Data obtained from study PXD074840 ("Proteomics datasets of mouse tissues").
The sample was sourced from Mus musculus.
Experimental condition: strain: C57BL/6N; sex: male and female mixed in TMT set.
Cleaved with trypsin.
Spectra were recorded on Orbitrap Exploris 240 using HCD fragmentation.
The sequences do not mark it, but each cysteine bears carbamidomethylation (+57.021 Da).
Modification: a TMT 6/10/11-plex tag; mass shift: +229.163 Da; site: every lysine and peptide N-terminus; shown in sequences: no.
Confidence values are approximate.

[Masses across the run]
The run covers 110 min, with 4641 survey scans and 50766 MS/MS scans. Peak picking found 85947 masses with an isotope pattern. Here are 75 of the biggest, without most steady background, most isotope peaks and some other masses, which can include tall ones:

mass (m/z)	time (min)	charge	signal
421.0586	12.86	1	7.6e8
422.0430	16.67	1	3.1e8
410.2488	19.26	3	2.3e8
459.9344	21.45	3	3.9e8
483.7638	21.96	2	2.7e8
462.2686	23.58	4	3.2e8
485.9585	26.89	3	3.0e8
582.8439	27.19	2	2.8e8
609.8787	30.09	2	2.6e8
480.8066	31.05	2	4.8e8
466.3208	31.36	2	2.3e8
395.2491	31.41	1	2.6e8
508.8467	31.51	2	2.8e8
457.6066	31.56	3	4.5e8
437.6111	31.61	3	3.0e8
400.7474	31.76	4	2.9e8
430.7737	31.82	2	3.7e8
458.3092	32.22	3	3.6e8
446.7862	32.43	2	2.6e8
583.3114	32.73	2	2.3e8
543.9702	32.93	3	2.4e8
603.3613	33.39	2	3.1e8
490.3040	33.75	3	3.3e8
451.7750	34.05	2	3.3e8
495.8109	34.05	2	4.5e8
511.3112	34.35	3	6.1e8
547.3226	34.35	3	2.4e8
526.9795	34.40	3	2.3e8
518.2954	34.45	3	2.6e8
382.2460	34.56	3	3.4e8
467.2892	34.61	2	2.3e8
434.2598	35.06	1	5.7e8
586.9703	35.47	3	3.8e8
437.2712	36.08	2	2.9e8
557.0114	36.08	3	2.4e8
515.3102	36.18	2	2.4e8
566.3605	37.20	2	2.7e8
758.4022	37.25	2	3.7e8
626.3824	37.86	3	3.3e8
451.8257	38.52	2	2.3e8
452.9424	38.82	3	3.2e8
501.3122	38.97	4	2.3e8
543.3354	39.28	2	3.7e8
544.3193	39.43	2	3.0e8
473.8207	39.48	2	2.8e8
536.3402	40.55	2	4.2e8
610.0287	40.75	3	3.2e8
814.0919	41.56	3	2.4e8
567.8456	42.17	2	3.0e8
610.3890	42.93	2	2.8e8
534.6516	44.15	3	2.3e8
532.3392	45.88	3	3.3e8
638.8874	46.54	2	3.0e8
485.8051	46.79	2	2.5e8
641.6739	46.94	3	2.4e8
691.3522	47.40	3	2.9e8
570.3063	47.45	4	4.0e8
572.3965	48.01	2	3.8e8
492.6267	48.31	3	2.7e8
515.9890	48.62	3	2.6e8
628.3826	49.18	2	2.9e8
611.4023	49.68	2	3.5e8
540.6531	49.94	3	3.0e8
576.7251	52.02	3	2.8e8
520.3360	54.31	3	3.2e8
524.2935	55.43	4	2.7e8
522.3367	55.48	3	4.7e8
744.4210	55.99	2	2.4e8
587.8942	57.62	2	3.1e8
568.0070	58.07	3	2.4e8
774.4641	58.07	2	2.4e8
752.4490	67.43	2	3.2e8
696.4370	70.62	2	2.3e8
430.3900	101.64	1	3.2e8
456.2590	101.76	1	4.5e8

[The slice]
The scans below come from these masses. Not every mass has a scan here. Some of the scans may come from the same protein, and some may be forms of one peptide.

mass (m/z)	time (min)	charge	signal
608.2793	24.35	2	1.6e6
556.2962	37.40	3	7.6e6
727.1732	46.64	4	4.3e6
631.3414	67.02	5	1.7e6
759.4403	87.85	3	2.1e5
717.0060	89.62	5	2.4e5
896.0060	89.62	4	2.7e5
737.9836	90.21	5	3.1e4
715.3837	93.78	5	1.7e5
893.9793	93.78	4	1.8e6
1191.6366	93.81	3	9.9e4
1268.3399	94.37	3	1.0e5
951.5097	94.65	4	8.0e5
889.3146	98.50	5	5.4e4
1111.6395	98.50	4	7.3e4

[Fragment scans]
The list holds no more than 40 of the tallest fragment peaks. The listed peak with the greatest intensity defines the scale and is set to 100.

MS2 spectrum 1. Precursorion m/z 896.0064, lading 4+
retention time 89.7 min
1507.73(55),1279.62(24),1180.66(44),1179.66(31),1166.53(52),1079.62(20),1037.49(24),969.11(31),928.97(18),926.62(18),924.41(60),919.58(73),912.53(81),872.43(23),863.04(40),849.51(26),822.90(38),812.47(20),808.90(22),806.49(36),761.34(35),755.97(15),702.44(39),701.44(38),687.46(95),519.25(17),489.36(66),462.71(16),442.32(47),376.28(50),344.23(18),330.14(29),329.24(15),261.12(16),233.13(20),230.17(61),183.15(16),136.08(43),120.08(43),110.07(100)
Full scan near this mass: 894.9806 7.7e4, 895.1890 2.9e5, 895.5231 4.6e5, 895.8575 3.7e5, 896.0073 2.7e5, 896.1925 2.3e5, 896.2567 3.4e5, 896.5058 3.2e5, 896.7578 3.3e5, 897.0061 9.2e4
Top hit: ECANGYLELLDHVLLTLQKPNPDLK - 0.99
Annotated peaks: imm(H) 110.07, imm(Y) 136.08, whole tag 230.17, y1 376.28, y2 489.36, b2 519.25, y4 701.44, y9^2 755.97, b5 761.34, y10^2 806.49, b12^2 822.90, y11^2 863.04, b13^2 872.43, y6 912.53, y12^2 919.58, b6 924.41, b14^2 928.97, y13^2 969.11, b7 1037.49, b8 1166.53, b9 1279.62, b11 1507.73
Probably mixed in: VIPYFTQTPYSFLPLPTIK (3+, m/z 895.19): b2 442.32, y4 687.46, b4 702.44, b5 849.51, b8 1179.66

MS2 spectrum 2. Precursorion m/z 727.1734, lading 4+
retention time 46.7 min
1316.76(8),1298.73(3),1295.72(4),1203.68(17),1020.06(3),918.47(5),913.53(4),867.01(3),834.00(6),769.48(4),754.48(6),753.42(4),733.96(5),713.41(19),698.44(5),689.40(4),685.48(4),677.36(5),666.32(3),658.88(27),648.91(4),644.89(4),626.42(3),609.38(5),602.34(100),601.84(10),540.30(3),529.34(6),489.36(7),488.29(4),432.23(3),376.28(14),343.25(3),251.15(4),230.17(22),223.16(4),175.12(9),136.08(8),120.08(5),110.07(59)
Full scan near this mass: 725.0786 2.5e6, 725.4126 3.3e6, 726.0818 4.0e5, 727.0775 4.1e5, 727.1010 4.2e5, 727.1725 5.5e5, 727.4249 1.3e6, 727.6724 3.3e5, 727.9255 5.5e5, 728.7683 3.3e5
Top hit: LASQAKPAAVAAENEEIGAHIK - 0.99
Annotated peaks: imm(H) 110.07, whole tag 230.17, b1 343.25, y1 376.28, y2 489.36, b6^2 529.34, y3 626.42, b9^2 648.91, b10^2 698.44, b11^2 733.96, y5 754.48, b12^2 769.48, b13^2 834.00, b16^2 1020.06

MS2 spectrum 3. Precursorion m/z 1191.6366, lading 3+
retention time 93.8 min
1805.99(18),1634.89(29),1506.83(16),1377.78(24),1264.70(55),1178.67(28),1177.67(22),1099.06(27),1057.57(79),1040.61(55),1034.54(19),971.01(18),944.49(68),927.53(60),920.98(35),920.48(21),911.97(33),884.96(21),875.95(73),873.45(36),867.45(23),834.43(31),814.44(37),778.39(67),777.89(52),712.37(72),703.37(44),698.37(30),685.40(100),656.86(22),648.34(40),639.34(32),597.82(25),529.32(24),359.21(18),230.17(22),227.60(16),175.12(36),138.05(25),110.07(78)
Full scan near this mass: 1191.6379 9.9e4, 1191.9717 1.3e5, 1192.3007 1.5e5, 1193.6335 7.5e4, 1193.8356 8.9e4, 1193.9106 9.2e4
Top hit: EGISQEALHTQMLTAVQEISHLIEPLASAAR - 0.99
Annotated peaks: imm(H) 110.07, y1 175.12, whole tag 230.17, b1 359.21, b3 529.32, b9^2 597.82, b10-H2O^2 639.34, b10^2 648.34, y7 685.40, b11-H2O^2 703.37, b11^2 712.37, b12^2 777.89, b12^2+i 778.39, y8 814.44, b13^2 834.43, b6 873.45, b14-H2O^2 875.95, b14^2 884.96, b15-NH3^2 911.97, b15^2 920.48, b15^2+i 920.98, y9 927.53, b7 944.49, y10 1040.61, b8 1057.57, y11 1177.67, y11+i 1178.67, y12 1264.70, y13 1377.78, y14 1506.83, y15 1634.89

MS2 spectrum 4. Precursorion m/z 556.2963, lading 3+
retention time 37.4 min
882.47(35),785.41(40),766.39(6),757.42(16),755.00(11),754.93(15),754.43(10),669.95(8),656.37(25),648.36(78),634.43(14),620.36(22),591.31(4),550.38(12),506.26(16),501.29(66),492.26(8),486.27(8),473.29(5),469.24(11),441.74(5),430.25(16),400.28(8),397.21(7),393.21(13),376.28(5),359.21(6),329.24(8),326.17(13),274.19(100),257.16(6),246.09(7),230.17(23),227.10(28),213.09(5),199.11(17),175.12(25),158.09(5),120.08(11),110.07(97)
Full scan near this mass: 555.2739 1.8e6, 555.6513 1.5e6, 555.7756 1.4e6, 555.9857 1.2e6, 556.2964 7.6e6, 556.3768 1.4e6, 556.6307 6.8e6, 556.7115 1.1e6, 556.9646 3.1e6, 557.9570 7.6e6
Top hit: EAAFHPEVAPDVR - 0.99
Annotated peaks: imm(H) 110.07, imm(F) 120.08, y1-NH3 158.09, y1 175.12, int. PE-CO 199.11, int. PD 213.09, int. PE 227.10, whole tag 230.17, y2-NH3 257.16, y2 274.19, int. PEV 326.17, b1 359.21, b5^2 393.21, int. PEVA 397.21, b2 430.25, b6^2 441.74, y4-NH3 469.24, a3 473.29, y4 486.27, b3 501.29, b7^2 506.26, b9^2 591.31, a4 620.36, b4 648.36, y6 656.37, a5 757.42, b5 785.41, b6 882.47

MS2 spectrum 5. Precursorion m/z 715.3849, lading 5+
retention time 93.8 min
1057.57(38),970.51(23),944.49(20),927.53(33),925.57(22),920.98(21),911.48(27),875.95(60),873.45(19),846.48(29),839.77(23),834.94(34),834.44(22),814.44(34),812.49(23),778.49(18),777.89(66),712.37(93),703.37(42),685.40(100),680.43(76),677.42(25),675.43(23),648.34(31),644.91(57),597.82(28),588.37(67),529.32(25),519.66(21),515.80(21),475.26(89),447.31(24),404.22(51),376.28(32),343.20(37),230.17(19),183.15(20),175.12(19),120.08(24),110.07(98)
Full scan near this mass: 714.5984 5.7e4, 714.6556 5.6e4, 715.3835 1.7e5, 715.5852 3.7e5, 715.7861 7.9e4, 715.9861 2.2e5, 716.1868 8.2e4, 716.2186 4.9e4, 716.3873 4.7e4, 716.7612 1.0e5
The same neutral mass as scan 3, in a different charge state and at about the same time. Shared peaks include that scan's b10^2, b11^2, b12^2, b13^2, y1, y7, y8 and y9.
Top hit: EGISQEALHTQMLTAVQEISHLIEPLASAAR - 0.99
Annotated peaks: imm(H) 110.07, y1 175.12, whole tag 230.17, y7^2 343.20, y4 404.22, y5 475.26, b3 529.32, b9^2 597.82, b10^2 648.34, y7 685.40, b11-H2O^2 703.37, b11^2 712.37, b12^2 777.89, y8 814.44, b13^2 834.44, b13^2+i 834.94, b6 873.45, b14-H2O^2 875.95, b15-H2O^2 911.48, y9 927.53, b7 944.49, b8 1057.57

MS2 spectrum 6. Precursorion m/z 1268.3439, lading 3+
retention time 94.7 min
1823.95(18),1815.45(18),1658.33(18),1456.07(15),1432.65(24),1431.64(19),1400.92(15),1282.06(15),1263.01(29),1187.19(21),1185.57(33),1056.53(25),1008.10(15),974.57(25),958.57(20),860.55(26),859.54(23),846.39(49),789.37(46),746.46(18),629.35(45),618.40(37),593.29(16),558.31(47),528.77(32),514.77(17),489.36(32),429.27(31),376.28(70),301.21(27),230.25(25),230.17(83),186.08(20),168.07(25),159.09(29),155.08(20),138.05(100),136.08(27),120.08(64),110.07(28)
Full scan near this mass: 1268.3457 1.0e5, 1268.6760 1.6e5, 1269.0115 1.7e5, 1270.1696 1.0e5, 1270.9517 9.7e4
Top hit: AQEACGPLEMDSALSVVQNLEKDLQEIK - 0.99
Annotated peaks: int. GP 155.08, whole tag 230.17, b1 301.21, y1 376.28, b2 429.27, y2 489.36, b3 558.31, y3 618.40, b4 629.35, y4 746.46, b5 789.37, b6 846.39, y5 859.54, y6 974.57, b8 1056.53, b9 1185.57, b11 1431.64, b11+i 1432.65

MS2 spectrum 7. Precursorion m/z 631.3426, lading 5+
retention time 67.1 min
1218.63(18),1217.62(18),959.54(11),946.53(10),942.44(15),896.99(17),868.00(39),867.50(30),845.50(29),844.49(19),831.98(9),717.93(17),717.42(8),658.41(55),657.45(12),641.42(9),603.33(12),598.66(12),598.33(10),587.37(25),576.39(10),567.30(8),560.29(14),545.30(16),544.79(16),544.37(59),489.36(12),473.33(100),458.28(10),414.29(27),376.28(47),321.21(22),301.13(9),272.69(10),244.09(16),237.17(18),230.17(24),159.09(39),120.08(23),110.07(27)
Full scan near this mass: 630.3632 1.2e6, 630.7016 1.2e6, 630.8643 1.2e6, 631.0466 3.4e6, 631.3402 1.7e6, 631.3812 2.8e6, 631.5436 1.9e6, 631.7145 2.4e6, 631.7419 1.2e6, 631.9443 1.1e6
Top hit: ALEATTEHIRQELAVFCSPEPPAK - 0.90
Annotated peaks: imm(H) 110.07, imm(F) 120.08, whole tag 230.17, y3^2 272.69, y4^2 321.21, y1 376.28, b2 414.29, y3 544.37, b9^2 598.33, y4 641.42, b14^2 896.99, b15^2 946.53

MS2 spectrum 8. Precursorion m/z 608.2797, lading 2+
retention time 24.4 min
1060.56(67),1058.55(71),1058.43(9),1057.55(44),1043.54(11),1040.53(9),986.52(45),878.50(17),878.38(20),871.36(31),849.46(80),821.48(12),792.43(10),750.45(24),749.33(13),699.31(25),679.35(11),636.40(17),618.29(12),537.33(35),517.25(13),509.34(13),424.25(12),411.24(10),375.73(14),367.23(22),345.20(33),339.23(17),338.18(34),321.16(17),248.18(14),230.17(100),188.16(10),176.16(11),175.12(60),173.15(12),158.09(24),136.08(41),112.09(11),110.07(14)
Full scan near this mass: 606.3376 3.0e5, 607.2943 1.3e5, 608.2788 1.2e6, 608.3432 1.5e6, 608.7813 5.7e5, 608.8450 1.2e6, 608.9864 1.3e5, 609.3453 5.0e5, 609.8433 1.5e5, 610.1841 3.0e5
Top hit: N[+0.9840]GDTMEYR - 0.99
Annotated peaks: imm(R-NH3) 112.09, imm(Y) 136.08, y1-NH3 158.09, y1 175.12, whole tag 230.17, y2-NH3 321.16, y2 338.18, b1 345.20, b3 517.25, b4 618.29, y5 699.31, b5 749.33, y7 871.36, b6 878.38

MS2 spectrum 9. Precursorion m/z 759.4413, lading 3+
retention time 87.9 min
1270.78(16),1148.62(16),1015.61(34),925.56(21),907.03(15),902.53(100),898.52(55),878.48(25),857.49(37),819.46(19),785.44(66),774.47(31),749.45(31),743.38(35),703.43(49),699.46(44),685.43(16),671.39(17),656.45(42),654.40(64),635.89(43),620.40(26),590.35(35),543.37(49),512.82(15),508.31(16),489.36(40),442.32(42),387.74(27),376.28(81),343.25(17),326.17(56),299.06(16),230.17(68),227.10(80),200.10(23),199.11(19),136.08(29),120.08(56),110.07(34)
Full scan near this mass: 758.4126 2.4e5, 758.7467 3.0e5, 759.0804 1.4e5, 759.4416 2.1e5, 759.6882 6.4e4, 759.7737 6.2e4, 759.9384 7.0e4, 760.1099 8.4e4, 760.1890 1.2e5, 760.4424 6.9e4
Top hit: FVGGIAQIIAAQEEMLK - 0.99
Annotated peaks: imm(F) 120.08, whole tag 230.17, y1 376.28, y2 489.36, b4 590.35, y3 620.40, b5-H2O 685.43, b5 703.43, y4 749.45, b6 774.47, y5 878.48, b7 902.53, b8 1015.61, y8 1148.62, b11 1270.78

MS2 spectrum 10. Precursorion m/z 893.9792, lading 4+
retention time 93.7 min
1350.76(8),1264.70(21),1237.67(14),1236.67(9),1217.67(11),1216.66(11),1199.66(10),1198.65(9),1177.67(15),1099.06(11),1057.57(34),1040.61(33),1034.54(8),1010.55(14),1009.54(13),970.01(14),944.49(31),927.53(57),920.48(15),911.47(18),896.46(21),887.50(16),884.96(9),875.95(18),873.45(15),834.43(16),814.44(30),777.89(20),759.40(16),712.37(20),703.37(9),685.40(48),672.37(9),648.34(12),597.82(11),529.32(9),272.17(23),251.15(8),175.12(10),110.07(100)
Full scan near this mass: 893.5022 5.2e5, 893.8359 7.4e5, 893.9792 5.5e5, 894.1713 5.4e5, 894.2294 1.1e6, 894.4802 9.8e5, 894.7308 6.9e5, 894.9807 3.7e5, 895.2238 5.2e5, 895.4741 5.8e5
The same neutral mass as scan 3, at another charge and at about the same time. Recurring here: scan 3's b15^2, y1, y7, y8, y9, y10, y11 and y12.
Top hit: EGISQEALHTQMLTAVQEISHLIEPLASAAR - 0.99
Annotated peaks: imm(H) 110.07, y1 175.12, int. LH 251.15, b3 529.32, b9^2 597.82, b10^2 648.34, y7 685.40, b11-H2O^2 703.37, b11^2 712.37, b12^2 777.89, y8 814.44, b13^2 834.43, b6 873.45, b14-H2O^2 875.95, b14^2 884.96, b15-H2O^2 911.47, b15^2 920.48, y9 927.53, b7 944.49, b16^2 970.01, y10 1040.61, b8 1057.57, y11 1177.67, y12 1264.70
Probably mixed in: TLLEGSGLESIINIIHSSLAEPR (3+, m/z 893.50): y2 272.17, y6 672.37, y7 759.40, b7 887.50, y8 896.46, y9 1009.54, b10 1216.66, y11 1236.67

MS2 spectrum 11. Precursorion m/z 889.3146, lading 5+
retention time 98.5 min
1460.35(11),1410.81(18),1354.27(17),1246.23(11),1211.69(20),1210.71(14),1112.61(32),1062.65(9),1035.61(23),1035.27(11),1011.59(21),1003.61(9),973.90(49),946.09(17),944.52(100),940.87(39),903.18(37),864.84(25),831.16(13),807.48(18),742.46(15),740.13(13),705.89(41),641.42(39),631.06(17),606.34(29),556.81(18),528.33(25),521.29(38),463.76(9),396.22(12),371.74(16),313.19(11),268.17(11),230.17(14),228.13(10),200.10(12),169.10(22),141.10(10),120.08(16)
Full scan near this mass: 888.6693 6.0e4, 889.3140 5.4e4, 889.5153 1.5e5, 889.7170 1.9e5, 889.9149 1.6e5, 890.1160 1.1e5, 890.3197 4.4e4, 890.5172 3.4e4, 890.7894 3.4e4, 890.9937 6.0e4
Top hit: GVAALTSDPAVQAIVLDTASDVLDKASSLIEEAKK - 0.99
Annotated peaks: int. PA-CO 141.10, int. PA 169.10, int. QA 200.10, int. VQ 228.13, whole tag 230.17, int. PAV 268.17, int. QAI 313.19, int. PAVQ 396.22, b4 528.33, y11^3 631.06, b5 641.42, y14^3 740.13, b6 742.46, y16^3 807.48, y17^3 831.16, y18^3 864.84, y19^3 903.18, y20^3 940.87, b8 944.52, y11^2 946.09, y21^3 973.90, y12^2 1003.61, y22^3 1011.59, y23^3 1035.27, y23^3+i 1035.61, y5 1062.65, b10 1112.61, y16^2 1210.71, b11 1211.69, y17^2 1246.23, y19^2 1354.27, y20^2 1410.81, y21^2 1460.35

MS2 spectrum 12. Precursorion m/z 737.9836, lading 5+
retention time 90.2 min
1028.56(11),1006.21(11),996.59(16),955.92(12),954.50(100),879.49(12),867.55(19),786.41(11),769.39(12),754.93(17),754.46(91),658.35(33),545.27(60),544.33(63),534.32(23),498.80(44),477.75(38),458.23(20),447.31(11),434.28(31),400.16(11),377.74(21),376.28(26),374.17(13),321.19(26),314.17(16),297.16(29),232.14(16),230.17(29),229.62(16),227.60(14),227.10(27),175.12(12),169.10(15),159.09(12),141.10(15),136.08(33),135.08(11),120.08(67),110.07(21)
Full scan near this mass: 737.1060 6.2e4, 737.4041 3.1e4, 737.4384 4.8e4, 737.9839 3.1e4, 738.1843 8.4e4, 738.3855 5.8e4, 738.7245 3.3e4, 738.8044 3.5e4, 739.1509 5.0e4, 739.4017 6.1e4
Top hit: AATAPLLEAVDNLSAFASNPEFSSVPAQISPEGR - 0.90
Annotated peaks: imm(F) 120.08, int. AP-CO 141.10, int. AP 169.10, y1 175.12, int. PE 227.10, y4^2 229.62, whole tag 230.17, y2 232.14, int. PAQ 297.16, int. LEA 314.17, int. PEF 374.17, y4 458.23, y9^2 477.75, b4 544.33, y5 545.27, y6 658.35, b6 754.46, y7-NH3 769.39, y7 786.41, b7 867.55, y9 954.50, b8 996.59

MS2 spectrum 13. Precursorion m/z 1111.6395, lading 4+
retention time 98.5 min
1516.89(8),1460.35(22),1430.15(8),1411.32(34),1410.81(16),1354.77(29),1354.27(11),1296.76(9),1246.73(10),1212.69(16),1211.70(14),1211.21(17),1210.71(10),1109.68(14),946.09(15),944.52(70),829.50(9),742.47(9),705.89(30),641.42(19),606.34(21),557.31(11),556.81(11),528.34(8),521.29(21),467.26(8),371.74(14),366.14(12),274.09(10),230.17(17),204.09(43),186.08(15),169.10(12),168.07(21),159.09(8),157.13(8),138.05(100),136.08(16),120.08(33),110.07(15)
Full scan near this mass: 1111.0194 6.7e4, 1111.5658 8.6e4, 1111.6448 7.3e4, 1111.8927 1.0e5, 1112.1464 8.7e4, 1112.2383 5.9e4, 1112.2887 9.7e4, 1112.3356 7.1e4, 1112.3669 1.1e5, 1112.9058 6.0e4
Top hit: GVAALTSDPAVQAIVLDTASDVLDKASSLIEEAKK as its M+1 isotope - 0.90
Annotated peaks: whole tag 230.17, int. PAVQA 467.26, b4 528.34, b5 641.42, b6 742.47, b7 829.50, b8 944.52, y11^2 946.09, y14^2 1109.68, y16^2 1210.71, y16^2+i 1211.21, y18^2 1296.76, y19^2 1354.27, y19^2+i 1354.77, y20^2 1410.81, y20^2+i 1411.32, y21^2 1460.35, y22^2 1516.89

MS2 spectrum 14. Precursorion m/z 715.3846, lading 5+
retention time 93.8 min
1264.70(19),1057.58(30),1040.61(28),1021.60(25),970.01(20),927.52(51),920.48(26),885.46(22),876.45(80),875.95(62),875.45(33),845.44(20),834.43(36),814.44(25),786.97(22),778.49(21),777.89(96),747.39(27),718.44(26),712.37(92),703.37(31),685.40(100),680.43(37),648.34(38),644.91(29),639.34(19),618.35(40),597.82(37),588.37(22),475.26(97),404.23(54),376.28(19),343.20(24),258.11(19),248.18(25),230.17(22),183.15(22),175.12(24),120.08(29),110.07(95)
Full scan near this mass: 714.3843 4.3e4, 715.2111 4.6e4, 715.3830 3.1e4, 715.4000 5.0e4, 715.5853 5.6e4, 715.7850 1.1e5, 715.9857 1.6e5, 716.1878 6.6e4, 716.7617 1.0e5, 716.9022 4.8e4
The same neutral mass as scan 10, at another charge and at about the same time. Recurring here: that scan's b15^2, b16^2, y1, y7, y8, y9, y10 and y12.
Top hit: EGISQEALHTQMLTAVQEISHLIEPLASAAR - 0.99
Annotated peaks: imm(H) 110.07, y1 175.12, whole tag 230.17, int. QE 258.11, y7^2 343.20, y4 404.23, y5 475.26, b9^2 597.82, b10-H2O^2 639.34, b10^2 648.34, y7 685.40, b11-H2O^2 703.37, b11^2 712.37, b12^2 777.89, y8 814.44, b13^2 834.43, b14-H2O^2 875.95, b14-NH3^2 876.45, b15^2 920.48, y9 927.52, b16^2 970.01, y10 1040.61, b8 1057.58, y12 1264.70

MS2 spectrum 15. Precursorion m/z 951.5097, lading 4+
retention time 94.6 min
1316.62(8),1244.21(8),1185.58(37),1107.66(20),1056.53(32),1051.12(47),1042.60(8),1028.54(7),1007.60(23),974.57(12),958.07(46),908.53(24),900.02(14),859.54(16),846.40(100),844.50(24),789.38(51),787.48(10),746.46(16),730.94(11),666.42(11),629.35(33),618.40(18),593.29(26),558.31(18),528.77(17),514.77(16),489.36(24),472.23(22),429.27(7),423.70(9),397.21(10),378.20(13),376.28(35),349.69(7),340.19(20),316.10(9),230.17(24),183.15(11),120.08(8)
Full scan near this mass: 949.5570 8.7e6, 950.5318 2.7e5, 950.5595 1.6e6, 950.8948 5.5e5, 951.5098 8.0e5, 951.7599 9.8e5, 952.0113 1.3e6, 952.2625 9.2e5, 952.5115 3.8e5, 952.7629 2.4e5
The same neutral mass as scan 6, in a different charge state and at about the same time. Recurring here: scan 6's b8, b9, y1, y2, y3, y4, y5 and y6.
Top hit: AQEACGPLEMDSALSVVQNLEKDLQEIK - 0.99
Annotated peaks: whole tag 230.17, int. PLE 340.19, y1 376.28, int. GPLE 397.21, b2 429.27, y2 489.36, b3 558.31, y3 618.40, b4 629.35, y7^2 666.42, y8^2 730.94, y4 746.46, y9^2 787.48, b5 789.38, y10^2 844.50, b6 846.40, y5 859.54, y11-NH3^2 900.02, y11^2 908.53, y12^2 958.07, y6 974.57, y13^2 1007.60, a8 1028.54, y14-NH3^2 1042.60, y14^2 1051.12, b8 1056.53, y15^2 1107.66, b9 1185.58, y18^2 1244.21, b10 1316.62

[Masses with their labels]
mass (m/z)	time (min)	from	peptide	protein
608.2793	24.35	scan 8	N[+0.9840]GDTMEYR	Tln1
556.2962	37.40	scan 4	EAAFHPEVAPDVR	Tln1
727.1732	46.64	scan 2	LASQAKPAAVAAENEEIGAHIK	Tln1
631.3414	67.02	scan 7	ALEATTEHIRQELAVFCSPEPPAK	Tln1
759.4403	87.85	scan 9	FVGGIAQIIAAQEEMLK	a variant or close relative of Tln1
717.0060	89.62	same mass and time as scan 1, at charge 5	ECANGYLELLDHVLLTLQKPNPDLK	Tln1
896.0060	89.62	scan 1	ECANGYLELLDHVLLTLQKPNPDLK	Tln1
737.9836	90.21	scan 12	AATAPLLEAVDNLSAFASNPEFSSVPAQISPEGR	Tln1
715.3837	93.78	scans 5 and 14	EGISQEALHTQMLTAVQEISHLIEPLASAAR	Tln1
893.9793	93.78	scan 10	EGISQEALHTQMLTAVQEISHLIEPLASAAR	Tln1
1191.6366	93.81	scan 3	EGISQEALHTQMLTAVQEISHLIEPLASAAR	Tln1
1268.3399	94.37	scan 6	AQEACGPLEMDSALSVVQNLEKDLQEIK	Tln1
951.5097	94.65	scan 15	AQEACGPLEMDSALSVVQNLEKDLQEIK	Tln1
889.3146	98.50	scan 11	GVAALTSDPAVQAIVLDTASDVLDKASSLIEEAKK	Tln1
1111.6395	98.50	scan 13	GVAALTSDPAVQAIVLDTASDVLDKASSLIEEAKK as its M+1 isotope	Tln1

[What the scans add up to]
- Scans 1, 2, 3, 4, 5, 6, 7, 8, 9, 10, 11, 12, 13, 14 and 15: 10 peptides of Talin-1 (Tln1, P26039) or of its close relatives.